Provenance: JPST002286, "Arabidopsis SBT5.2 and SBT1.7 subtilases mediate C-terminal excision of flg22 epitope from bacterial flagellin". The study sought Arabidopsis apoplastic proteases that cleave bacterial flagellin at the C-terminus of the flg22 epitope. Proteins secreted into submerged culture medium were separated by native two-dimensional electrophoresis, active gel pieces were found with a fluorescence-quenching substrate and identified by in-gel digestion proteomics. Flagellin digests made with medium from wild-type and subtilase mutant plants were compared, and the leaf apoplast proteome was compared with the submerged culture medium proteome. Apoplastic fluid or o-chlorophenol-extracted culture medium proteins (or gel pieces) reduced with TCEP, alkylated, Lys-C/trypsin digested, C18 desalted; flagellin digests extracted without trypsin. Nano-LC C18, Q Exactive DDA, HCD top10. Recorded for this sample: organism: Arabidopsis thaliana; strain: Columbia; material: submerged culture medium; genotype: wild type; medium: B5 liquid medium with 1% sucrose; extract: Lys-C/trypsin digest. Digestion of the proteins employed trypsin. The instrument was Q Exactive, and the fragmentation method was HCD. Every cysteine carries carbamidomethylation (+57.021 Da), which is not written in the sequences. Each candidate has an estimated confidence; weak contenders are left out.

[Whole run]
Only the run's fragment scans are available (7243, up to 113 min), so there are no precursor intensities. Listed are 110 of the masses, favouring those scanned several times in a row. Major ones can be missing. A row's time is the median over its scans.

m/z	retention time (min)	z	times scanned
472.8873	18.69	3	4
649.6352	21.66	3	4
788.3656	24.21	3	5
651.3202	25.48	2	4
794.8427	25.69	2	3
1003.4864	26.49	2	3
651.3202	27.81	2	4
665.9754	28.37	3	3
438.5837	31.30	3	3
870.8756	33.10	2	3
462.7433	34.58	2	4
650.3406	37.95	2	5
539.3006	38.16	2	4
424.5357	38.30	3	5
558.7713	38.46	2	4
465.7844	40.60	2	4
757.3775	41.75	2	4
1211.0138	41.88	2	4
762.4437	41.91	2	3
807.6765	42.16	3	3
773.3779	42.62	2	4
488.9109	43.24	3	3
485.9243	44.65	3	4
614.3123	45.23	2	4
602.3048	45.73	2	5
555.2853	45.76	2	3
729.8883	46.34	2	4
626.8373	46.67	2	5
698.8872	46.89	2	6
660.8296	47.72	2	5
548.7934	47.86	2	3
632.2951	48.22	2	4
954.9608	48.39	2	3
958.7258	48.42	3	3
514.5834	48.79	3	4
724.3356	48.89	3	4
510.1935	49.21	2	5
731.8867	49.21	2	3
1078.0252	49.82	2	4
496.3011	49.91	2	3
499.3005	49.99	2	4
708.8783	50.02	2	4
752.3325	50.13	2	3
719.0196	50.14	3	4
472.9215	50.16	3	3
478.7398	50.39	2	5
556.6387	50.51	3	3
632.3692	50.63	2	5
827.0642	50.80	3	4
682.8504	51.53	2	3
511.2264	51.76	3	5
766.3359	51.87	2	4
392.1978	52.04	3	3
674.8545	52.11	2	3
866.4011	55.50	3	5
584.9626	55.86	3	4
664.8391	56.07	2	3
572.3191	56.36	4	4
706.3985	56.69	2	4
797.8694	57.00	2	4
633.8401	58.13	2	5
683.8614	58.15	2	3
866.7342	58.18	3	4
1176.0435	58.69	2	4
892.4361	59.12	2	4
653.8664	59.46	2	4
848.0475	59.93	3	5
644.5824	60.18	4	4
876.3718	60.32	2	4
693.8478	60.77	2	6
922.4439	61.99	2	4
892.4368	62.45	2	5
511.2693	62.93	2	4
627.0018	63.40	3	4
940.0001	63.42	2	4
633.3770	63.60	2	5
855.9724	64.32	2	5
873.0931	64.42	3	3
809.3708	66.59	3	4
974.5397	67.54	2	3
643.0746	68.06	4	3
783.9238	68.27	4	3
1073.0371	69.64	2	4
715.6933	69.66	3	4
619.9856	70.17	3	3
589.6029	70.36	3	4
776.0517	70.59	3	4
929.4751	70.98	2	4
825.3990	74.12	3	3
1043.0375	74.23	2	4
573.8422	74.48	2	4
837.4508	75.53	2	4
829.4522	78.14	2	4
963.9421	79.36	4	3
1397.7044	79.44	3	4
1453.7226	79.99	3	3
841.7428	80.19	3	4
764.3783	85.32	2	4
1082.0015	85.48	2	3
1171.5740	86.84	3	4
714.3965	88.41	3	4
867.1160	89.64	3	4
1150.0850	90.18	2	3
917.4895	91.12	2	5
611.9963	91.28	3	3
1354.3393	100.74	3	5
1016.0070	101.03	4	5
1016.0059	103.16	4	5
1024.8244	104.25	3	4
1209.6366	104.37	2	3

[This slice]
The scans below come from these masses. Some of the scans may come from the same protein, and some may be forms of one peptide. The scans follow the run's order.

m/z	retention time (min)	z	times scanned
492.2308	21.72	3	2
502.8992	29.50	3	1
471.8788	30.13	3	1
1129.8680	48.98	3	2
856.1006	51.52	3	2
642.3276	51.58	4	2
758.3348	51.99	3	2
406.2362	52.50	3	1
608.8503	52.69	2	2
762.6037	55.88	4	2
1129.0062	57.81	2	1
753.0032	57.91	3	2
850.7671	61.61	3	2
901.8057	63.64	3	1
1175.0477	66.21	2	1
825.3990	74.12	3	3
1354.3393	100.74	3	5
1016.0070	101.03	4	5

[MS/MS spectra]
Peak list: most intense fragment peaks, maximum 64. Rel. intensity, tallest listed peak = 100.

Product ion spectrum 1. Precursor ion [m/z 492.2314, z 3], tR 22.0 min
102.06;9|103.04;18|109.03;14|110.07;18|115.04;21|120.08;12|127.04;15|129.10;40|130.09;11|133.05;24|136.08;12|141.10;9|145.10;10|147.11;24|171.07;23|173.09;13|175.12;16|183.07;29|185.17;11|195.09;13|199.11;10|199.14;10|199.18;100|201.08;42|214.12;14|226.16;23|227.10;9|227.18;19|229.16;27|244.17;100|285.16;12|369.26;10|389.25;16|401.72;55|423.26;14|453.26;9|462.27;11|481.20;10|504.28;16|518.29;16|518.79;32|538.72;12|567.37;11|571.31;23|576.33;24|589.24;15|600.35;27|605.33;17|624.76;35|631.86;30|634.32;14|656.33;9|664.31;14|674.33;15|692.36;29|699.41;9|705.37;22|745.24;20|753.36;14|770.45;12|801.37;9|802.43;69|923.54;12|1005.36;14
Peaks accounted for: 199.18 a(2) | 244.17 y(2) | 129.10 y(1)-H2O | 624.76 y(10)^2+ | 147.11 y(1) | 226.16 y(2)-H2O | 227.18 b(2) | 110.07 imm(H) | 504.28 y(4) | 589.24 y(9)^2+ | 664.31 y(5) | 538.72 y(8)^2+ | 136.08 imm(Y) | 130.09 y(1)-NH3 | 481.20 y(7)^2+ | 801.37 y(6)
Proposed peptide: IIATDCHCPYPK
How sure: firm, 99%
Source protein: Bifunctional inhibitor/lipid-transfer protein/seed storage 2S albumin superfamily protein (At1g73780, Q9C9T4, Arabidopsis thaliana)

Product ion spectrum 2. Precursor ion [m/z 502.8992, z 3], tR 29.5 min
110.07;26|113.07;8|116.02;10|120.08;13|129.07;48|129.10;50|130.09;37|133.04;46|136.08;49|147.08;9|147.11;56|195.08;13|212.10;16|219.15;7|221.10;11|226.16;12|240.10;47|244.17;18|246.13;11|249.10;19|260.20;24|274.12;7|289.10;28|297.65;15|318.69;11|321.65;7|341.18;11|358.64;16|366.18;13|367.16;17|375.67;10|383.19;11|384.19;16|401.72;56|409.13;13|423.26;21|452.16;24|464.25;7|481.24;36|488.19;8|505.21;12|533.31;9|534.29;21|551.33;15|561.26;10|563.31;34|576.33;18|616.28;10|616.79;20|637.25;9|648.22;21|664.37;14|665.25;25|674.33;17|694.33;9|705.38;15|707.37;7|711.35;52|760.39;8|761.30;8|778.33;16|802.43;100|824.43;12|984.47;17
Peaks accounted for: 147.11 y(1) | 711.35 y(5) | 129.10 y(1)-H2O | 136.08 imm(Y) | 240.10 b(2)-H2O | 133.04 imm(C(cam)) | 130.09 y(1)-NH3 | 110.07 imm(H) | 665.25 b(5)-H2O | 260.20 y(2) | 452.16 int CQY | 423.26 y(3) | 534.29 y(4)-NH3 | 616.79 y(9)-NH3^2+ | 984.47 y(7) | 778.33 b(6)-H2O | 551.33 y(4) | 505.21 b(4)-H2O | 824.43 y(6) | 561.26 y(8)^2+ | 533.31 y(4)-H2O | 694.33 y(5)-NH3
Proposed peptide: EQQHCICQYLK
How sure: firm, 99%
Source protein: Bifunctional inhibitor/lipid-transfer protein/seed storage 2S albumin superfamily protein (At1g73780, Q9C9T4, Arabidopsis thaliana)

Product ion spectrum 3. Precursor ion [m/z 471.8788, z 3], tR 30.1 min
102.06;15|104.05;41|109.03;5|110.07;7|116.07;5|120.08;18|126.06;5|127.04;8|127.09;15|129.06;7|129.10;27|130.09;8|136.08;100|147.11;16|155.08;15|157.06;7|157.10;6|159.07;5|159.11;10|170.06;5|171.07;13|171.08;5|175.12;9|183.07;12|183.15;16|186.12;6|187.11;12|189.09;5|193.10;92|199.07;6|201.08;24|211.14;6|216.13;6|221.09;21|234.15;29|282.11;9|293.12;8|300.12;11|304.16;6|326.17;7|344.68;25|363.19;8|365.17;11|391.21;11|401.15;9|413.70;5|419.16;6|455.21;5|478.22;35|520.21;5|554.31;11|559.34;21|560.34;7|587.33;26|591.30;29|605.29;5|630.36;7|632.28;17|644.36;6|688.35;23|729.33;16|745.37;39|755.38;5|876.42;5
Peaks accounted for: 136.08 imm(Y) | 193.10 a(2) | 104.05 imm(M) | 745.37 y(7) | 478.22 y(4) | 591.30 y(5) | 234.15 y(2) | 129.10 y(1)-H2O | 344.68 y(6)^2+ | 688.35 y(6) | 221.09 b(2) | 183.15 int PI-CO | 147.11 y(1) | 155.08 int GP | 127.09 int GP-CO | 102.06 imm(E) | 363.19 y(3) | 130.09 y(1)-NH3 | 326.17 int PID | 419.16 b(4)-H2O | 216.13 y(2)-H2O | 211.14 int PI | 189.09 int ST | 520.21 b(5)-H2O | 455.21 int PIDE | 876.42 y(8) | 171.08 int ST-H2O
Proposed peptide: GYESTMGPIDESK
How sure: firm, 99%
Source protein: Subtilisin-like protease SBT1.7 (SBT1.7, O65351, Arabidopsis thaliana)

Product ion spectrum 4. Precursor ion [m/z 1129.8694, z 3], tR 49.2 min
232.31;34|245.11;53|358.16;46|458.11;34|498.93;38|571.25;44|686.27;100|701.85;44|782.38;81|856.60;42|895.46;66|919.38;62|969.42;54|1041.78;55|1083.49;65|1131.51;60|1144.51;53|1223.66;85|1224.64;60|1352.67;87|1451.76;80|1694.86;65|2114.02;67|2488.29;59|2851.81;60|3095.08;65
Peaks accounted for: 686.27 b(6) | 1352.67 y(14) | 1223.66 y(13) | 782.38 y(8) | 1451.76 y(15) | 895.46 y(9) | 1694.86 y(18) | 919.38 b(19)^2+ | 571.25 b(5)
Proposed peptide: SPRDDDGHGTHTSSTAAGSVVEGASLLGYASGTAR
How sure: good, 90%
Source protein: Subtilisin-like protease SBT1.7 (SBT1.7, O65351, Arabidopsis thaliana)

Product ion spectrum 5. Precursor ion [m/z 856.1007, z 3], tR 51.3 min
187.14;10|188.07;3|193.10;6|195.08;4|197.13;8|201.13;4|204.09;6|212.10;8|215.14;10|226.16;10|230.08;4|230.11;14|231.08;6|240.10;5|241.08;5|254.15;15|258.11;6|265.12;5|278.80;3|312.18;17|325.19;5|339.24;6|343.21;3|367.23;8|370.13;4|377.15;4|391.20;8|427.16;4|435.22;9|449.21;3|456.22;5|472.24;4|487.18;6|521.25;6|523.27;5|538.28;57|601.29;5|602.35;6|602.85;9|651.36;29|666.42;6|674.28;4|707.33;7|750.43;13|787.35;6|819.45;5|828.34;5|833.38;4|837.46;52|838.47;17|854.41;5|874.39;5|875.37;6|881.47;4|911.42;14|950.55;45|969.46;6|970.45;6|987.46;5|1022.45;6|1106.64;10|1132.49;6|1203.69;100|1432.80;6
Peaks accounted for: 1203.69 y(11) | 538.28 y(4) | 837.46 y(7) | 950.55 y(8) | 651.36 y(5) | 312.18 y(2) | 254.15 int PGV | 230.11 int TQ | 750.43 y(6) | 215.14 b(2) | 187.14 a(2) | 1106.64 y(10) | 602.85 y(11)^2+ iso1 | 212.10 int TQ-H2O | 197.13 b(2)-H2O | 367.23 int PGVI | 602.35 y(11)^2+ | 521.25 y(4)-NH3 | 258.11 int QE | 787.35 b(7) | 970.45 b(9)-NH3 | 1432.80 y(13) | 969.46 b(9)-H2O | 874.39 b(8) | 987.46 b(9) | 325.19 b(3)-H2O | 601.29 b(5) | 819.45 y(7)-H2O | 240.10 int QE-H2O | 881.47 y(16)-H2O^2+ | 377.15 int M[Oxidation]TQ | 472.24 b(4) | 201.13 int SL | 449.21 int SLM[Oxidation]T
Proposed peptide: LTQEEADSLM[Oxidation]TQPGVISVLPEHR
How sure: firm, 99%
Source protein: Subtilisin-like protease SBT1.7 (SBT1.7, O65351, Arabidopsis thaliana)

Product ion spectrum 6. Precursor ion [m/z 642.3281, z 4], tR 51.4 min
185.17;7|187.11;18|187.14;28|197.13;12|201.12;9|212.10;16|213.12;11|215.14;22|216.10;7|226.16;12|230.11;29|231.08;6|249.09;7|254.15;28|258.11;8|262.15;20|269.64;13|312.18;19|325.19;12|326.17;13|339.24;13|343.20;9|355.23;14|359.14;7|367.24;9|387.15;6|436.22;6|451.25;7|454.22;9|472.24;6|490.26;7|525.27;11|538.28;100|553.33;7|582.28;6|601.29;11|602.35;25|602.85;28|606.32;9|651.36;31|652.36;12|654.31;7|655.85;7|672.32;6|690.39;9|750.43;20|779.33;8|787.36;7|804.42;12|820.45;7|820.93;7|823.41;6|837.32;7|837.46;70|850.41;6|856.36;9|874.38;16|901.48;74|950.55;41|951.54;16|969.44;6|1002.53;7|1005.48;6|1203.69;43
Same neutral mass as scan 5, in a different charge state and at about the same time. Shared peaks include that scan's y(2), y(4), y(5), y(6), y(7), y(8), y(11) and y(11)^2+.
Peaks accounted for: 538.28 y(4) | 837.46 y(7) | 1203.69 y(11) | 950.55 y(8) | 651.36 y(5) | 230.11 int TQ | 187.14 a(2) | 254.15 int PGV | 602.85 y(11)^2+ iso1 | 602.35 y(11)^2+ | 215.14 b(2) | 750.43 y(6) | 312.18 y(2) | 187.11 int SV | 874.38 b(8) | 212.10 int TQ-H2O | 326.17 b(3)-NH3 | 269.64 y(4)^2+ | 197.13 b(2)-H2O | 325.19 b(3)-H2O | 601.29 b(5) | 856.36 b(8)-H2O | 367.24 int PGVI | 343.20 b(3) | 201.12 int SL | 258.11 int QE | 249.09 int M[Oxidation]T | 553.33 int PGVISV | 820.45 y(7)-NH3 | 654.31 b(6)-H2O | 787.36 b(7) | 472.24 b(4) | 672.32 b(6) | 969.44 b(9)-H2O | 231.08 int M[Oxidation]T-H2O | 387.15 int QEE
Proposed peptide: LTQEEADSLM[Oxidation]TQPGVISVLPEHR
How sure: firm, 99%
Source protein: Subtilisin-like protease SBT1.7 (SBT1.7, O65351, Arabidopsis thaliana)

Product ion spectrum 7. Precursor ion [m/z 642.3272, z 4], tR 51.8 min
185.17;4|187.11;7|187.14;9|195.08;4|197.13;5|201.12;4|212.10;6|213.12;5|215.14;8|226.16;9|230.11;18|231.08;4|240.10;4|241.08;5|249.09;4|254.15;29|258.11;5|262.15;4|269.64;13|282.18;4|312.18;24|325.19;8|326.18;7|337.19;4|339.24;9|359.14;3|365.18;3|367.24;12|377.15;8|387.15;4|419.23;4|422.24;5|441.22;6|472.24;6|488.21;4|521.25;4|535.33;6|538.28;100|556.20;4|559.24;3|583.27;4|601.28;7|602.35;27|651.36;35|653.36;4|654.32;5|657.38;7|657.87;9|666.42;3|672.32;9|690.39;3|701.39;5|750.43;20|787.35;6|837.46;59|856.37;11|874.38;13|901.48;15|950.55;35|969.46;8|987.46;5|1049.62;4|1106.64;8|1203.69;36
The same neutral mass as scan 5, at another charge and at about the same time. Shared peaks include that scan's y(4), y(5), y(6), y(7), y(8), y(10), y(11) and y(11)^2+.
Peaks accounted for: 538.28 y(4) | 837.46 y(7) | 1203.69 y(11) | 950.55 y(8) | 651.36 y(5) | 254.15 int PGV | 602.35 y(11)^2+ | 312.18 y(2) | 750.43 y(6) | 230.11 int TQ | 269.64 y(4)^2+ | 874.38 b(8) | 367.24 int PGVI | 856.37 b(8)-H2O | 187.14 a(2) | 657.87 y(12)-NH3^2+ | 672.32 b(6) | 215.14 b(2) | 1106.64 y(10) | 969.46 b(9)-H2O | 325.19 b(3)-H2O | 601.28 b(5) | 187.11 int SV | 326.18 y(5)^2+ | 657.38 y(12)-H2O^2+ | 212.10 int TQ-H2O | 472.24 b(4) | 441.22 y(3) | 787.35 b(7) | 654.32 b(6)-H2O | 987.46 b(9) | 258.11 int QE | 197.13 b(2)-H2O | 521.25 y(4)-NH3 | 249.09 int M[Oxidation]T | 1049.62 y(9) | 387.15 int QEE | 419.23 y(7)^2+ | 583.27 b(5)-H2O | 240.10 int QE-H2O | 201.12 int SL | 231.08 int M[Oxidation]T-H2O
Proposed peptide: LTQEEADSLM[Oxidation]TQPGVISVLPEHR
How sure: firm, 99%
Source protein: Subtilisin-like protease SBT1.7 (SBT1.7, O65351, Arabidopsis thaliana)

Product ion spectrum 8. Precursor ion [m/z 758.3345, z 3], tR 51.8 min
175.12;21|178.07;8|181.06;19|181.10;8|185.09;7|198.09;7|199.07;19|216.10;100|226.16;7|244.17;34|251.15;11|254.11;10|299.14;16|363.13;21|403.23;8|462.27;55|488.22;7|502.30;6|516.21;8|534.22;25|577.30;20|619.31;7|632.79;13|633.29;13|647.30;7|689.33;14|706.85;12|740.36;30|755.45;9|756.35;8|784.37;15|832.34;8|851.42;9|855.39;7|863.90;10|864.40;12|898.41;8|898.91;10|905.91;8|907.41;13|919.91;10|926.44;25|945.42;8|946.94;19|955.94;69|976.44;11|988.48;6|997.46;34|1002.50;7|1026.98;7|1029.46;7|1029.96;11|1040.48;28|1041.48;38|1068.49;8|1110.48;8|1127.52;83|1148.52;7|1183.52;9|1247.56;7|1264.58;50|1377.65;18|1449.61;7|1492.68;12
Peaks accounted for: 216.10 b(2) | 1127.52 y(9) | 955.94 y(16)^2+ | 462.27 y(4) | 1264.58 y(10) | 997.46 y(17)-CH4SO^2+ | 740.36 y(6) | 1040.48 y(8) | 534.22 int PSSFD | 926.44 y(7) | 363.13 b(3) | 175.12 y(1) | 577.30 y(5) | 199.07 b(2)-NH3 | 946.94 y(16)-H2O^2+ | 1377.65 y(11) | 299.14 b(3)-CH4SO | 689.33 y(11)^2+ | 907.41 y(15)^2+ | 632.79 y(10)^2+ | 864.40 y(14)^2+ iso1 | 1492.68 y(12) | 1029.96 y(17)^2+ iso1 | 251.15 int LH | 898.91 y(15)-H2O^2+ iso1 | 863.90 y(14)^2+ | 898.41 y(15)-H2O^2+ | 832.34 b(8)-CH4SO | 647.30 int PSSFDL | 855.39 y(14)-NH3^2+ | 1029.46 y(17)^2+ | 198.09 b(2)-H2O | 1247.56 y(10)-NH3 | 185.09 int PS
Proposed peptide: SQM[Oxidation]PSSFDLHSNWYDSSLR
How sure: firm, 99%
Source protein: Subtilisin-like protease SBT1.7 (SBT1.7, O65351, Arabidopsis thaliana)

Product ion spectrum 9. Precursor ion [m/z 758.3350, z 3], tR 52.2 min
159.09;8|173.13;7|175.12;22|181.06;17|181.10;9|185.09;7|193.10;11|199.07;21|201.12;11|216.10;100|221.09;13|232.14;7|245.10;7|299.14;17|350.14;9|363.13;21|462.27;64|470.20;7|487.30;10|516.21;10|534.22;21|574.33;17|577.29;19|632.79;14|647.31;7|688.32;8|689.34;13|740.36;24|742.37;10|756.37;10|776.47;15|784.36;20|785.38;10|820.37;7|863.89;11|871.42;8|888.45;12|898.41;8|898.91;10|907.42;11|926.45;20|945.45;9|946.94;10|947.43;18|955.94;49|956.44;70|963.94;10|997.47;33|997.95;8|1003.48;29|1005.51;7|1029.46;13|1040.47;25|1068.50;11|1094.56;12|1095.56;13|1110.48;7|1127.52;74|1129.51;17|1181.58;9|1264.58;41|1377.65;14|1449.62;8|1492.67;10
The same precursor as scan 8 and at about the same time. The peaks in common include that scan's y(10)^2+, y(11), y(11)^2+, y(12), y(14)^2+, y(15)^2+, y(16)^2+ and y(17)^2+.
Peaks accounted for: 216.10 b(2) | 1127.52 y(9) | 956.44 y(16)^2+ iso1 | 462.27 y(4) | 955.94 y(16)^2+ | 1264.58 y(10) | 1040.47 y(8) | 740.36 y(6) | 175.12 y(1) | 534.22 int PSSFD | 363.13 b(3) | 199.07 b(2)-NH3 | 926.45 y(7) | 577.29 y(5) | 947.43 y(16)-NH3^2+ | 299.14 b(3)-CH4SO | 1377.65 y(11) | 632.79 y(10)^2+ | 689.34 y(11)^2+ | 1029.46 y(17)^2+ | 201.12 int SL | 863.89 y(14)^2+ | 907.42 y(15)^2+ | 946.94 y(16)-H2O^2+ | 1492.67 y(12) | 898.91 y(15)-NH3^2+ | 350.14 int SFD | 898.41 y(15)-H2O^2+ | 159.09 imm(W) | 1110.48 y(9)-NH3 | 185.09 int PS | 647.31 int PSSFDL | 245.10 int M[Oxidation]P | 820.37 y(13)^2+ | 173.13 int SL-CO
Proposed peptide: SQM[Oxidation]PSSFDLHSNWYDSSLR
How sure: firm, 99%
Source protein: Subtilisin-like protease SBT1.7 (SBT1.7, O65351, Arabidopsis thaliana)

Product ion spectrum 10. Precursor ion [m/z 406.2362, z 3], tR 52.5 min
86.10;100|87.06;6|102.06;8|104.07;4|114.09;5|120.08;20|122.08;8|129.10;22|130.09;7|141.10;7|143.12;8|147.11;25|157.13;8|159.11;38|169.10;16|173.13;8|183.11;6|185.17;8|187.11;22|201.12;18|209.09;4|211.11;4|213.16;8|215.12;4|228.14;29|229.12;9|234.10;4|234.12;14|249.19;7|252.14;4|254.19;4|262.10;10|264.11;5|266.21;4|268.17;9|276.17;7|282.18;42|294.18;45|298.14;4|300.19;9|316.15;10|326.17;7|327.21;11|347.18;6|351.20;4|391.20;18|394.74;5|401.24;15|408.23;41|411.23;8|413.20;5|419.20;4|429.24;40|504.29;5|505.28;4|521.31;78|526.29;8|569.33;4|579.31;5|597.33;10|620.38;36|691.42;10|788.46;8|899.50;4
Peaks accounted for: 86.10 imm(L/I) | 521.31 y(4) | 294.18 y(2) | 282.18 b(3)-H2O | 408.23 y(3) | 429.24 b(4) | 159.11 int SV-CO | 620.38 y(5) | 228.14 int LN | 147.11 y(1) | 129.10 y(1)-H2O | 187.11 int SV | 120.08 imm(F) | 201.12 b(2) | 391.20 y(3)-NH3 | 169.10 int PA | 401.24 a(4) | 327.21 int VLN | 597.33 b(6) | 316.15 int SVE | 691.42 y(6) | 229.12 int VE | 268.17 int PAV | 300.19 b(3) | 173.13 a(2) | 411.23 b(4)-H2O | 185.17 int VL-CO | 102.06 imm(E) | 526.29 b(5) | 213.16 int VL | 788.46 y(7) | 141.10 int PA-CO | 276.17 y(2)-H2O | 130.09 y(1)-NH3 | 326.17 int VEP | 87.06 imm(N) | 183.11 b(2)-H2O | 579.31 b(6)-H2O | 394.74 y(7)^2+ | 413.20 int SVEP | 504.29 y(4)-NH3 | 211.11 int VE-H2O | 298.14 int EPA | 899.50 y(8)-H2O | 569.33 a(6)
Proposed peptide: ISVEPAVLNFK
How sure: firm, 99%
Source protein: Subtilisin-like protease SBT1.7 (SBT1.7, O65351, Arabidopsis thaliana)

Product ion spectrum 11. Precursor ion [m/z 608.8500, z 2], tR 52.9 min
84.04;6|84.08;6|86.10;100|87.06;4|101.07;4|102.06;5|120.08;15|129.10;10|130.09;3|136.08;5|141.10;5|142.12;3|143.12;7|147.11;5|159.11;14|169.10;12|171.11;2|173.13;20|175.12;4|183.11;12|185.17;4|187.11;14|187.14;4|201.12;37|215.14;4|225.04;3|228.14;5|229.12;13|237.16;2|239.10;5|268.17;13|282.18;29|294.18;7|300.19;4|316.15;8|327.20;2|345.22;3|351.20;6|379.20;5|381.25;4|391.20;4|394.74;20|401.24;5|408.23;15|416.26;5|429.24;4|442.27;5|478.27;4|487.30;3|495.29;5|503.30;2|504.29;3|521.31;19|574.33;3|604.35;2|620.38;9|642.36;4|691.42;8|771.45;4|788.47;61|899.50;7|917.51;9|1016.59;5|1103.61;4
Same neutral mass as scan 10, in a different charge state and at about the same time. The peaks in common include that scan's y(1), y(2), y(3), y(4), y(5), y(6), y(7) and y(7)^2+.
Peaks accounted for: 86.10 imm(L/I) | 788.47 y(7) | 201.12 b(2) | 282.18 b(3)-H2O | 394.74 y(7)^2+ | 173.13 a(2) | 521.31 y(4) | 120.08 imm(F) | 408.23 y(3) | 159.11 int SV-CO | 187.11 int SV | 229.12 int VE | 268.17 int PAV | 169.10 int PA | 183.11 b(2)-H2O | 129.10 y(1)-H2O | 917.51 y(8) | 620.38 y(5) | 316.15 int SVE | 691.42 y(6) | 899.50 y(8)-H2O | 294.18 y(2) | 143.12 int AV-CO | 84.08 imm(K-NH3) | 84.04 imm(E-H2O) | 228.14 int LN | 495.29 int PAVLN | 102.06 imm(E) | 147.11 y(1) | 141.10 int PA-CO | 1016.59 y(9) | 401.24 a(4) | 391.20 y(3)-NH3 | 87.06 imm(N) | 642.36 int PAVLNF | 429.24 b(4) | 1103.61 y(10) | 771.45 y(7)-NH3 | 381.25 int PAVL | 300.19 b(3) | 130.09 y(1)-NH3 | 171.11 int AV | 503.30 y(4)-H2O | 327.20 int VLN
Proposed peptide: ISVEPAVLNFK
How sure: firm, 99%
Source protein: Subtilisin-like protease SBT1.7 (SBT1.7, O65351, Arabidopsis thaliana)

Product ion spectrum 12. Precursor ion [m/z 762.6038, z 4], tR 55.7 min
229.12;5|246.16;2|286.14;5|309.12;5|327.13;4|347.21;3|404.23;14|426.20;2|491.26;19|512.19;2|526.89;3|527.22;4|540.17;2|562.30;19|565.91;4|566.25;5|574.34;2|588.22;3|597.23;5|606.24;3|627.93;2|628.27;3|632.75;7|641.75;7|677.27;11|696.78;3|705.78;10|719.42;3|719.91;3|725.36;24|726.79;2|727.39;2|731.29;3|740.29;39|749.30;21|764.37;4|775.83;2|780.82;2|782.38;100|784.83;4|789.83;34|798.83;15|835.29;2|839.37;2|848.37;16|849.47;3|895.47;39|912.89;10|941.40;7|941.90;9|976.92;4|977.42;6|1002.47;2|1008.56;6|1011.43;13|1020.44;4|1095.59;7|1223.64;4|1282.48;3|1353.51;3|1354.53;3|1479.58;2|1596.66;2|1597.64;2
Against scan 4, this peptide measures about 340.20 Da lighter. Shared peaks include that scan's y(8), y(9) and y(13). Shifted by that mass, divided by the ion's charge: scan 4's b(19)^2+ to 749.30 (b(16)^2+ here).
Peaks accounted for: 782.38 y(8) | 740.29 b(16)-H2O^2+ | 895.47 y(9) | 789.83 b(17)-H2O^2+ | 725.36 y(7) | 749.30 b(16)^2+ | 562.30 y(6) | 491.26 y(5) | 848.37 b(18)^2+ | 798.83 b(17)^2+ | 404.23 y(4) | 1011.43 b(22)-H2O^2+ | 677.27 b(14)^2+ | 705.78 b(15)^2+ | 912.89 b(19)^2+ | 941.90 b(20)^2+ iso1 | 641.75 b(13)^2+ | 632.75 b(13)-H2O^2+ | 941.40 b(20)^2+ | 1095.59 y(11) | 977.42 b(21)^2+ iso1 | 1008.56 y(10) | 566.25 b(18)^3+ iso1 | 286.14 int VEG | 597.23 b(12)-H2O^2+ | 229.12 int VE | 976.92 b(21)^2+ | 764.37 y(8)-H2O | 1223.64 y(13) | 1020.44 b(22)^2+ | 565.91 b(18)^3+ | 628.27 b(20)^3+ iso1 | 606.24 b(12)^2+ | 347.21 y(3) | 696.78 b(15)-H2O^2+ | 1596.66 b(17) | 839.37 b(18)-H2O^2+ | 1479.58 b(16)-H2O | 512.19 b(10)^2+ | 540.17 b(5) | 246.16 y(2) | 627.93 b(20)^3+
Proposed peptide: DDDGHGTHTSSTAAGSVVEGASLLGYASGTAR
How sure: firm, 99%
Source protein: Subtilisin-like protease SBT1.7 (SBT1.7, O65351, Arabidopsis thaliana)

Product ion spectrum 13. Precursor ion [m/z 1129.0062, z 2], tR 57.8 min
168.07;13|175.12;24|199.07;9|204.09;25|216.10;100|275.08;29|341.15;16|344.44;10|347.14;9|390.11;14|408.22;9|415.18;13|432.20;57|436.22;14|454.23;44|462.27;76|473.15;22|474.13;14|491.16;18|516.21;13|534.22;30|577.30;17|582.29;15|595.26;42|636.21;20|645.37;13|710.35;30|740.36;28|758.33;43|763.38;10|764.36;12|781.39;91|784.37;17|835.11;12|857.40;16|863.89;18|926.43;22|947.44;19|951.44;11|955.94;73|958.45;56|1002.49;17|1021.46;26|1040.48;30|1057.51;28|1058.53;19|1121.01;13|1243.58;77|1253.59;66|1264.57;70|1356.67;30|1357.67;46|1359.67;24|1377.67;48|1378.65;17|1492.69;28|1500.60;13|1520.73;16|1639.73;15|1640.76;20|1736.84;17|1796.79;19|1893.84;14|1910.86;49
Against scan 8, this peptide measures about 15.98 Da lighter. The peaks in common include scan 8's y(6), y(7), y(8), y(10), y(11), y(12), y(14)^2+ and y(16)^2+. Shifted by that mass, divided by the ion's charge: scan 8's b(3) to 347.14, y(17)^2+ to 1021.46.
Peaks accounted for: 216.10 b(2) | 462.27 y(4) | 955.94 y(16)^2+ | 1264.57 y(10) | 1910.86 y(16) | 1377.67 y(11) | 1040.48 y(8) | 534.22 int PSSFD | 740.36 y(6) | 1492.69 y(12) | 1021.46 y(17)^2+ | 175.12 y(1) | 926.43 y(7) | 1796.79 y(15)-NH3 | 863.89 y(14)^2+ | 577.30 y(5) | 1893.84 y(16)-NH3 | 199.07 b(2)-NH3 | 347.14 b(3)
Proposed peptide: SQMPSSFDLHSNWYDSSLR
How sure: firm, 99%
Source protein: Subtilisin-like protease SBT1.7 (SBT1.7, O65351, Arabidopsis thaliana)

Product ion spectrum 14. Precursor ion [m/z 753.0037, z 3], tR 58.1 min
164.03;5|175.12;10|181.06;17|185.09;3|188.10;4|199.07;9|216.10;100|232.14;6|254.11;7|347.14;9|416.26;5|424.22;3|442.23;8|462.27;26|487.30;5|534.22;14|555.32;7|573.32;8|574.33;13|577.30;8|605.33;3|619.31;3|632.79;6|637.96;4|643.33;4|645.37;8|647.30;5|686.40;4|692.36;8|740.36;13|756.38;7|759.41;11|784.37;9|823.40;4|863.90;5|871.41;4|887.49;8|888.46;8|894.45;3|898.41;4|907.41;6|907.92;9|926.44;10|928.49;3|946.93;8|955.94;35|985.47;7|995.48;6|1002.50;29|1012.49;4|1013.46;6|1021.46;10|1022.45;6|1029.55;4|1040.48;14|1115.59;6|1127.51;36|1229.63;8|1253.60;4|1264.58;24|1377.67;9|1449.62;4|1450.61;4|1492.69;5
Same neutral mass as scan 13, at another charge and at about the same time. Recurring here: scan 13's y(7), y(8), y(10), y(11), y(12), y(14)^2+, y(16)^2+ and y(17)^2+.
Peaks accounted for: 216.10 b(2) | 1127.51 y(9) | 955.94 y(16)^2+ | 462.27 y(4) | 1264.58 y(10) | 1040.48 y(8) | 534.22 int PSSFD | 740.36 y(6) | 175.12 y(1) | 1021.46 y(17)^2+ | 926.44 y(7) | 199.07 b(2)-NH3 | 1377.67 y(11) | 347.14 b(3) | 577.30 y(5) | 946.93 y(16)-H2O^2+ | 632.79 y(10)^2+ | 907.41 y(15)^2+ | 863.90 y(14)^2+ | 647.30 int PSSFDL | 1492.69 y(12) | 898.41 y(15)-H2O^2+ | 188.10 a(2) | 185.09 int PS
Proposed peptide: SQMPSSFDLHSNWYDSSLR
How sure: firm, 99%
Source protein: Subtilisin-like protease SBT1.7 (SBT1.7, O65351, Arabidopsis thaliana)

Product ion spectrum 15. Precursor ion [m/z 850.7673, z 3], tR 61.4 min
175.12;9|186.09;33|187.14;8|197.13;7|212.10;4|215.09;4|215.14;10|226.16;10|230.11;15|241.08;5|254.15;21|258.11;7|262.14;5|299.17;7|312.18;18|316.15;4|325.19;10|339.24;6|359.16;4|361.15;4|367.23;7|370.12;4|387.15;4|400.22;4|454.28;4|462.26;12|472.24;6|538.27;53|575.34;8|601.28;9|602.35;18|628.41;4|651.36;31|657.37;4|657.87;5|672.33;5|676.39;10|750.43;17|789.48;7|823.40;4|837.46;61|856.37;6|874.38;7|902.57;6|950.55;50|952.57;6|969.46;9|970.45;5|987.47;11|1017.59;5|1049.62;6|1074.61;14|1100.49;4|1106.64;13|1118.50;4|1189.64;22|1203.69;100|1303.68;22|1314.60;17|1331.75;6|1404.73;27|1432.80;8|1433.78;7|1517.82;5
Against scan 7, this peptide measures about 16.00 Da lighter. The peaks in common include that scan's y(5), y(6), y(7), y(8), y(9), y(10), y(11) and y(11)^2+.
Peaks accounted for: 1203.69 y(11) | 837.46 y(7) | 538.27 y(4) | 950.55 y(8) | 651.36 y(5) | 254.15 int PGV | 312.18 y(2) | 602.35 y(11)^2+ | 750.43 y(6) | 230.11 int TQ | 1106.64 y(10) | 987.47 b(9) | 325.19 b(3)-H2O | 215.14 b(2) | 175.12 y(1) | 969.46 b(9)-H2O | 601.28 b(5) | 1432.80 y(13) | 187.14 a(2) | 367.23 int PGVI | 258.11 int QE | 197.13 b(2)-H2O | 874.38 b(8) | 1049.62 y(9) | 472.24 b(4) | 1331.75 y(12) | 856.37 b(8)-H2O | 657.87 y(12)-H2O^2+ iso1 | 970.45 b(9)-NH3 | 672.33 b(6) | 212.10 int TQ-H2O | 359.16 int TQE | 1118.50 b(10) | 316.15 int DSL | 1100.49 b(10)-H2O | 657.37 y(12)-H2O^2+ | 361.15 int MTQ
Proposed peptide: LTQEEADSLMTQPGVISVLPEHR
How sure: firm, 99%
Source protein: Subtilisin-like protease SBT1.7 (SBT1.7, O65351, Arabidopsis thaliana)

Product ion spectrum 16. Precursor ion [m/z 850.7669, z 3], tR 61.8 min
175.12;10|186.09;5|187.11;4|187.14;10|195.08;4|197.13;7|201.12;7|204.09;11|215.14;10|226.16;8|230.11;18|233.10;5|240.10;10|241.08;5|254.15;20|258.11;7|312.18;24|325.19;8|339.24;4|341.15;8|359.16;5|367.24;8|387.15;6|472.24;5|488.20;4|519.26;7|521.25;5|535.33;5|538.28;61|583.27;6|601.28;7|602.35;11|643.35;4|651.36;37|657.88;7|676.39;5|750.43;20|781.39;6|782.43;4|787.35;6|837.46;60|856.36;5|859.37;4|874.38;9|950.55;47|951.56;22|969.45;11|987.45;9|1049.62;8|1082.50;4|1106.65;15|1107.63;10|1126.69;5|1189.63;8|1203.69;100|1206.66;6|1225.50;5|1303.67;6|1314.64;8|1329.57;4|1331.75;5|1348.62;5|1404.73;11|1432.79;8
Same precursor as scan 15 and at about the same time. Recurring here: scan 15's y(6), y(7), y(8), y(9), y(11), y(11)^2+, y(12) and y(13).
Peaks accounted for: 1203.69 y(11) | 538.28 y(4) | 837.46 y(7) | 950.55 y(8) | 651.36 y(5) | 312.18 y(2) | 750.43 y(6) | 254.15 int PGV | 230.11 int TQ | 602.35 y(11)^2+ | 969.45 b(9)-H2O | 240.10 int QE-H2O | 215.14 b(2) | 187.14 a(2) | 175.12 y(1) | 874.38 b(8) | 367.24 int PGVI | 325.19 b(3)-H2O | 341.15 int TQE-H2O | 1432.79 y(13) | 1049.62 y(9) | 197.13 b(2)-H2O | 601.28 b(5) | 201.12 int SL | 258.11 int QE | 583.27 b(5)-H2O | 787.35 b(7) | 387.15 int QEE | 521.25 y(4)-NH3 | 472.24 b(4) | 233.10 int MT | 1331.75 y(12) | 359.16 int TQE | 488.20 int TQEE | 187.11 int SV | 782.43 y(14)^2+
Proposed peptide: LTQEEADSLMTQPGVISVLPEHR
How sure: firm, 99%
Source protein: Subtilisin-like protease SBT1.7 (SBT1.7, O65351, Arabidopsis thaliana)

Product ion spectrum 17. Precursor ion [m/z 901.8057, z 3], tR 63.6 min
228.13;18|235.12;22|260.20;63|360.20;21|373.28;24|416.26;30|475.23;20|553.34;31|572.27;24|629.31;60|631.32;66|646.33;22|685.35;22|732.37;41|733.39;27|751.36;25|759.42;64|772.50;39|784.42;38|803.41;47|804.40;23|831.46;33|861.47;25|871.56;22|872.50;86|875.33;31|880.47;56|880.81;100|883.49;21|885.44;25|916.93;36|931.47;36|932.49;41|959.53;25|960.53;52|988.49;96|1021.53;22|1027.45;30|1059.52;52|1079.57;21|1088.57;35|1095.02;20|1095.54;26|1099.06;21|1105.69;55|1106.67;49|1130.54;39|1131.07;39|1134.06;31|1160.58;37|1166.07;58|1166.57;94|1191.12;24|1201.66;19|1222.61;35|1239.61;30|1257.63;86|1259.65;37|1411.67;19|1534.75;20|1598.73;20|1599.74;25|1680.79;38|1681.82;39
Peaks accounted for: 1166.57 b(22)^2+ iso1 | 872.50 b(7) | 759.42 b(6) | 260.20 y(2) | 629.31 b(5)-NH3 | 1166.07 b(22)^2+ | 1105.69 y(11) | 772.50 y(8) | 1130.54 b(21)^2+ | 916.93 b(16)^2+ | 1222.61 b(23)^2+ | 553.34 y(11)^2+ | 1599.74 b(14) iso1 | 959.53 b(8) | 373.28 y(3) | 646.33 b(5) | 871.56 y(9) | 1095.02 b(20)^2+ | 1598.73 b(14)
Proposed peptide: RVEFNIISGTSM[Oxidation]SCPHVSGLAALLK
How sure: good, 90%
Source protein: Subtilisin-like protease SBT1.7 (SBT1.7, O65351, Arabidopsis thaliana)

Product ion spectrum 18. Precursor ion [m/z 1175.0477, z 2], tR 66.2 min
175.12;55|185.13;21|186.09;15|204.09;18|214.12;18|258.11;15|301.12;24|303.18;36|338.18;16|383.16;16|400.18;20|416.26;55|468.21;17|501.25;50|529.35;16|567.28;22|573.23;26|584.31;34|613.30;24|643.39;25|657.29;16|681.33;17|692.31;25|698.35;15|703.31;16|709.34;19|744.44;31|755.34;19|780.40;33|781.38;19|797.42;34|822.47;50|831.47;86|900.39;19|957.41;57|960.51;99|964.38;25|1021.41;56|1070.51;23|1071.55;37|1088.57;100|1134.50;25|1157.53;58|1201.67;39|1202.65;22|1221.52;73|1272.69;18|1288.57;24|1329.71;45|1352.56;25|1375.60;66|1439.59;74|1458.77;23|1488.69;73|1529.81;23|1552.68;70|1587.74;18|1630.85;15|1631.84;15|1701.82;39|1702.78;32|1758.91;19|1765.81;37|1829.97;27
Peaks accounted for: 1439.59 y(13) | 1221.52 y(11) | 1488.69 y(14)-CH4SO | 1552.68 y(14) | 1375.60 y(13)-CH4SO | 1157.53 y(11)-CH4SO | 957.41 y(9)-CH4SO | 1021.41 y(9) | 175.12 y(1) | 501.25 y(3) | 1765.81 y(16) | 584.31 b(6) | 797.42 b(8) | 780.40 b(8)-NH3 | 1134.50 y(10) | 964.38 y(8) | 1352.56 y(12) | 301.12 int ADN | 1288.57 y(12)-CH4SO | 567.28 b(6)-NH3 | 185.13 b(2) | 400.18 int ADNV | 900.39 y(8)-CH4SO | 681.33 b(7)-NH3 | 468.21 b(5)-NH3 | 338.18 y(2) | 703.31 y(5) | 698.35 b(7)
Proposed peptide: AIADNVNVLSMSLGGGM[Oxidation]SDYYR
How sure: firm, 99%
Source protein: Subtilisin-like protease SBT1.7 (SBT1.7, O65351, Arabidopsis thaliana)

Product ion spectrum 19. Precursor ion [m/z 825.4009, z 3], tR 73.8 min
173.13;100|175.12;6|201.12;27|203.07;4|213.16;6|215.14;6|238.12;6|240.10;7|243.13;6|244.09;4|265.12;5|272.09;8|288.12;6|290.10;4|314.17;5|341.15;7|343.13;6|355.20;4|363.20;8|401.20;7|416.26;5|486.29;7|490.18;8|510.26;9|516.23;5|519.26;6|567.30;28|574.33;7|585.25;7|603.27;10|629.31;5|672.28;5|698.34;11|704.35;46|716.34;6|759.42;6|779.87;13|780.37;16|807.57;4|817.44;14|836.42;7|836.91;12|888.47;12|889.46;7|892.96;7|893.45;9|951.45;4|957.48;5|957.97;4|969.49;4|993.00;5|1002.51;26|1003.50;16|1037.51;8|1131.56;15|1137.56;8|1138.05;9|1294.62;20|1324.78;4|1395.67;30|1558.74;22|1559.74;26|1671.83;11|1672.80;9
Peaks accounted for: 173.13 a(2) | 704.35 y(6) | 1395.67 y(12) | 567.30 y(5) | 201.12 b(2) | 1559.74 y(13) iso1 | 1002.51 y(9) | 1558.74 y(13) | 1294.62 y(11) | 780.37 y(13)^2+ iso1 | 1131.56 y(10) | 817.44 y(7) | 779.87 y(13)^2+ | 888.47 y(8) | 1671.83 y(14) | 698.34 y(12)^2+ | 510.26 y(4) | 363.20 y(3) | 272.09 int SDS-H2O | 401.20 int SAEL | 836.42 y(14)^2+ | 892.96 y(15)^2+ | 175.12 y(1) | 215.14 int EL-CO | 243.13 int EL | 288.12 int SAE | 265.12 int YT | 957.48 y(16)^2+ | 314.17 int AEL | 993.00 y(17)^2+ | 672.28 b(7)-H2O | 203.07 int SD | 244.09 int EN | 290.10 int SDS
Proposed peptide: SISDSAELLYTYENAIHGFSTR
How sure: firm, 99%
Source protein: Subtilisin-like protease SBT1.7 (SBT1.7, O65351, Arabidopsis thaliana)

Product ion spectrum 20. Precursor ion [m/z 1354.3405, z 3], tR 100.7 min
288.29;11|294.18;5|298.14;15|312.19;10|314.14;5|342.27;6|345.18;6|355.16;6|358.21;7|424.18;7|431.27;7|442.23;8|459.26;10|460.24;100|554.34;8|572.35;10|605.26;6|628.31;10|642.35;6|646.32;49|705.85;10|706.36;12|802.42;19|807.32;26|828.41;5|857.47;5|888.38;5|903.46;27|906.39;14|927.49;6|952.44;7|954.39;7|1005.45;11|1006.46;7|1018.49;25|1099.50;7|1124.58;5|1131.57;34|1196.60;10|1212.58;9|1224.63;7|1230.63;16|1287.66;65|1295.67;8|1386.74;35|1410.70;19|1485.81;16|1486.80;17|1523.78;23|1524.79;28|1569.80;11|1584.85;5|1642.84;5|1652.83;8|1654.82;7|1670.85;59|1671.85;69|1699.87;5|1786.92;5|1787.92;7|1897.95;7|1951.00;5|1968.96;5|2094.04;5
Peaks accounted for: 460.24 y(4) | 1671.85 b(15) iso1 | 1287.66 y(12) | 1670.85 b(15) | 646.32 y(5) | 1386.74 y(13) | 1131.57 y(10) | 1524.79 b(14) iso1 | 903.46 y(8) | 1018.49 y(9) | 1523.78 b(14) | 802.42 y(7) | 1410.70 b(13) | 1230.63 y(11) | 1485.81 y(14) | 298.14 int PEA | 706.36 b(13)^2+ iso1 | 705.85 b(13)^2+ | 459.26 b(4) | 572.35 b(5) | 312.19 b(3) | 628.31 y(5)-H2O | 1652.83 b(15)-H2O | 442.23 y(4)-H2O | 554.34 b(5)-H2O | 1295.67 b(12) | 358.21 int PLF | 1224.63 b(11) | 1787.92 y(17) iso1 | 431.27 a(4) | 345.18 y(3)-H2O | 355.16 int PEAG | 605.26 int PEAGSY | 294.18 b(3)-H2O | 1584.85 y(15) | 314.14 int PES | 1642.84 a(15) | 2094.04 y(20) | 1699.87 y(16) | 1786.92 y(17) | 857.47 b(8)
Proposed peptide: TPLFLGLDEHTADLFPEAGSYSDVVVGVLDTGVWPESK
How sure: firm, 99%
Source protein: Subtilisin-like protease SBT1.7 (SBT1.7, O65351, Arabidopsis thaliana)

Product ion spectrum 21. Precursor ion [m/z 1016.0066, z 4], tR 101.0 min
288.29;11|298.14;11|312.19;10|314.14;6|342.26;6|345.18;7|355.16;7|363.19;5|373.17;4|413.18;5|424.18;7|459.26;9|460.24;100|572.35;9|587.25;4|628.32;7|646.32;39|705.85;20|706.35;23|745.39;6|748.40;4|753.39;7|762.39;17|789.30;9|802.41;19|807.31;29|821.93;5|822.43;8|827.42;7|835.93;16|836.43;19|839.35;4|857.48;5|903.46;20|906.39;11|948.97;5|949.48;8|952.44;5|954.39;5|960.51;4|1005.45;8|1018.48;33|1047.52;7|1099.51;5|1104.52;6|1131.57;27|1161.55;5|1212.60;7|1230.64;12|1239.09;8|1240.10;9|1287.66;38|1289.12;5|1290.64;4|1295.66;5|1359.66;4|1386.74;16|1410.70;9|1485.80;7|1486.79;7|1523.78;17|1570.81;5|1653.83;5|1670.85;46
Same neutral mass as scan 20, in a different charge state and at about the same time. Recurring here: scan 20's y(7), y(8), y(9), y(10), y(11), y(12), y(13) and y(14).
Peaks accounted for: 460.24 y(4) | 1670.85 b(15) | 646.32 y(5) | 1287.66 y(12) | 1018.48 y(9) | 1131.57 y(10) | 706.35 b(13)^2+ iso1 | 903.46 y(8) | 705.85 b(13)^2+ | 836.43 b(15)^2+ iso1 | 802.41 y(7) | 1523.78 b(14) | 762.39 b(14)^2+ | 835.93 b(15)^2+ | 1386.74 y(13) | 1230.64 y(11) | 298.14 int PEA | 312.19 b(3) | 459.26 b(4) | 572.35 b(5) | 1410.70 b(13) | 949.48 b(17)^2+ iso1 | 1239.09 b(23)^2+ | 628.32 y(5)-H2O | 345.18 y(3)-H2O | 753.39 b(14)-H2O^2+ | 1486.79 y(14) iso1 | 1485.80 y(14) | 355.16 int PEAG | 1047.52 y(20)^2+ | 314.14 int PES | 745.39 y(6) | 948.97 b(17)^2+ | 1295.66 b(12) | 413.18 int WPE | 857.48 b(8) | 363.19 y(3) | 373.17 int DTGV
Proposed peptide: TPLFLGLDEHTADLFPEAGSYSDVVVGVLDTGVWPESK
How sure: firm, 99%
Source protein: Subtilisin-like protease SBT1.7 (SBT1.7, O65351, Arabidopsis thaliana)

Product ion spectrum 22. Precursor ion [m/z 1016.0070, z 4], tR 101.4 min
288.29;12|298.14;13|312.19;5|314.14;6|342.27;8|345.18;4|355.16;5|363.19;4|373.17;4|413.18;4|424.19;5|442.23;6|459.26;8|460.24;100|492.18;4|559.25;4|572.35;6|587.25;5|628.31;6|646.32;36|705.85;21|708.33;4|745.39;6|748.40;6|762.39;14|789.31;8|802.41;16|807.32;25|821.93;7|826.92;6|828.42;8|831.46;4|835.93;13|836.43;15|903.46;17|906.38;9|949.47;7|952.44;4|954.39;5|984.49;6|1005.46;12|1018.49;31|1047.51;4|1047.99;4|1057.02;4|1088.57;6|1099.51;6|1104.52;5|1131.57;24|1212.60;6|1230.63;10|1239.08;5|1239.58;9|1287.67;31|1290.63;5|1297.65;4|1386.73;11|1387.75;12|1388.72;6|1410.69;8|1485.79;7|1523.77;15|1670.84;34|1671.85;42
Same neutral mass as scan 20, at another charge. The peaks in common include scan 20's y(7), y(8), y(9), y(10), y(11), y(12), y(13) and y(14).
Peaks accounted for: 460.24 y(4) | 1671.85 b(15) iso1 | 646.32 y(5) | 1670.84 b(15) | 1018.49 y(9) | 1287.67 y(12) | 1131.57 y(10) | 705.85 b(13)^2+ | 903.46 y(8) | 802.41 y(7) | 836.43 b(15)^2+ iso1 | 1523.77 b(14) | 762.39 b(14)^2+ | 835.93 b(15)^2+ | 298.14 int PEA | 1387.75 y(13) iso1 | 1386.73 y(13) | 1230.63 y(11) | 1239.58 b(23)^2+ iso1 | 459.26 b(4) | 1410.69 b(13) | 1485.79 y(14) | 314.14 int PES | 442.23 y(4)-H2O | 572.35 b(5) | 984.49 b(18)^2+ | 745.39 y(6) | 826.92 b(15)-H2O^2+ | 628.31 y(5)-H2O | 312.19 b(3) | 1239.08 b(23)^2+ | 355.16 int PEAG | 373.17 int DTGV | 345.18 y(3)-H2O | 413.18 int WPE | 363.19 y(3)
Proposed peptide: TPLFLGLDEHTADLFPEAGSYSDVVVGVLDTGVWPESK
How sure: firm, 99%
Source protein: Subtilisin-like protease SBT1.7 (SBT1.7, O65351, Arabidopsis thaliana)

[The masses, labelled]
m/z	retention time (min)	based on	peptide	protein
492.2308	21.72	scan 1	IIATDCHCPYPK	Bifunctional inhibitor/lipid-transfer protein/seed storage 2S albumin superfamily protein (Q9C9T4)
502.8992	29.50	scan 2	EQQHCICQYLK	Bifunctional inhibitor/lipid-transfer protein/seed storage 2S albumin superfamily protein (Q9C9T4)
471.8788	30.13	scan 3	GYESTMGPIDESK	SBT1.7
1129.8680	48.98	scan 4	SPRDDDGHGTHTSSTAAGSVVEGASLLGYASGTAR	SBT1.7
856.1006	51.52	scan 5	LTQEEADSLM[Oxidation]TQPGVISVLPEHR	SBT1.7
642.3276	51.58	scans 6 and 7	LTQEEADSLM[Oxidation]TQPGVISVLPEHR	SBT1.7
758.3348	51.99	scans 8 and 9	SQM[Oxidation]PSSFDLHSNWYDSSLR	SBT1.7
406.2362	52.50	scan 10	ISVEPAVLNFK	SBT1.7
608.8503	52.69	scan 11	ISVEPAVLNFK	SBT1.7
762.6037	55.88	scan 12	DDDGHGTHTSSTAAGSVVEGASLLGYASGTAR	SBT1.7
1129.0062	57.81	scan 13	SQMPSSFDLHSNWYDSSLR	SBT1.7
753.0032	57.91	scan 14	SQMPSSFDLHSNWYDSSLR	SBT1.7
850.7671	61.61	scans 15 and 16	LTQEEADSLMTQPGVISVLPEHR	SBT1.7
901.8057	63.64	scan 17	RVEFNIISGTSM[Oxidation]SCPHVSGLAALLK	SBT1.7
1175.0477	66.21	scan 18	AIADNVNVLSMSLGGGM[Oxidation]SDYYR	SBT1.7
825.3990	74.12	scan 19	SISDSAELLYTYENAIHGFSTR	SBT1.7
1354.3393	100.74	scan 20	TPLFLGLDEHTADLFPEAGSYSDVVVGVLDTGVWPESK	SBT1.7
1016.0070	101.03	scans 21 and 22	TPLFLGLDEHTADLFPEAGSYSDVVVGVLDTGVWPESK	SBT1.7

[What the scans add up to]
- Scans 1 and 2: 2 peptides of Bifunctional inhibitor/lipid-transfer protein/seed storage 2S albumin superfamily protein (At1g73780, Q9C9T4, Arabidopsis thaliana). These scans cover residues 61-71 and 86-97 of its 98 residues.
- Scans 3, 4, 5, 6, 7, 8, 9, 10, 11, 12, 13, 14, 15, 16, 17, 18, 19, 20, 21 and 22: 10 peptides of Subtilisin-like protease SBT1.7 (SBT1.7, O65351, Arabidopsis thaliana). These scans cover residues 39-102, 110-147, 189-201, 205-239, 270-291, 532-556 and 701-711 of its 757 residues.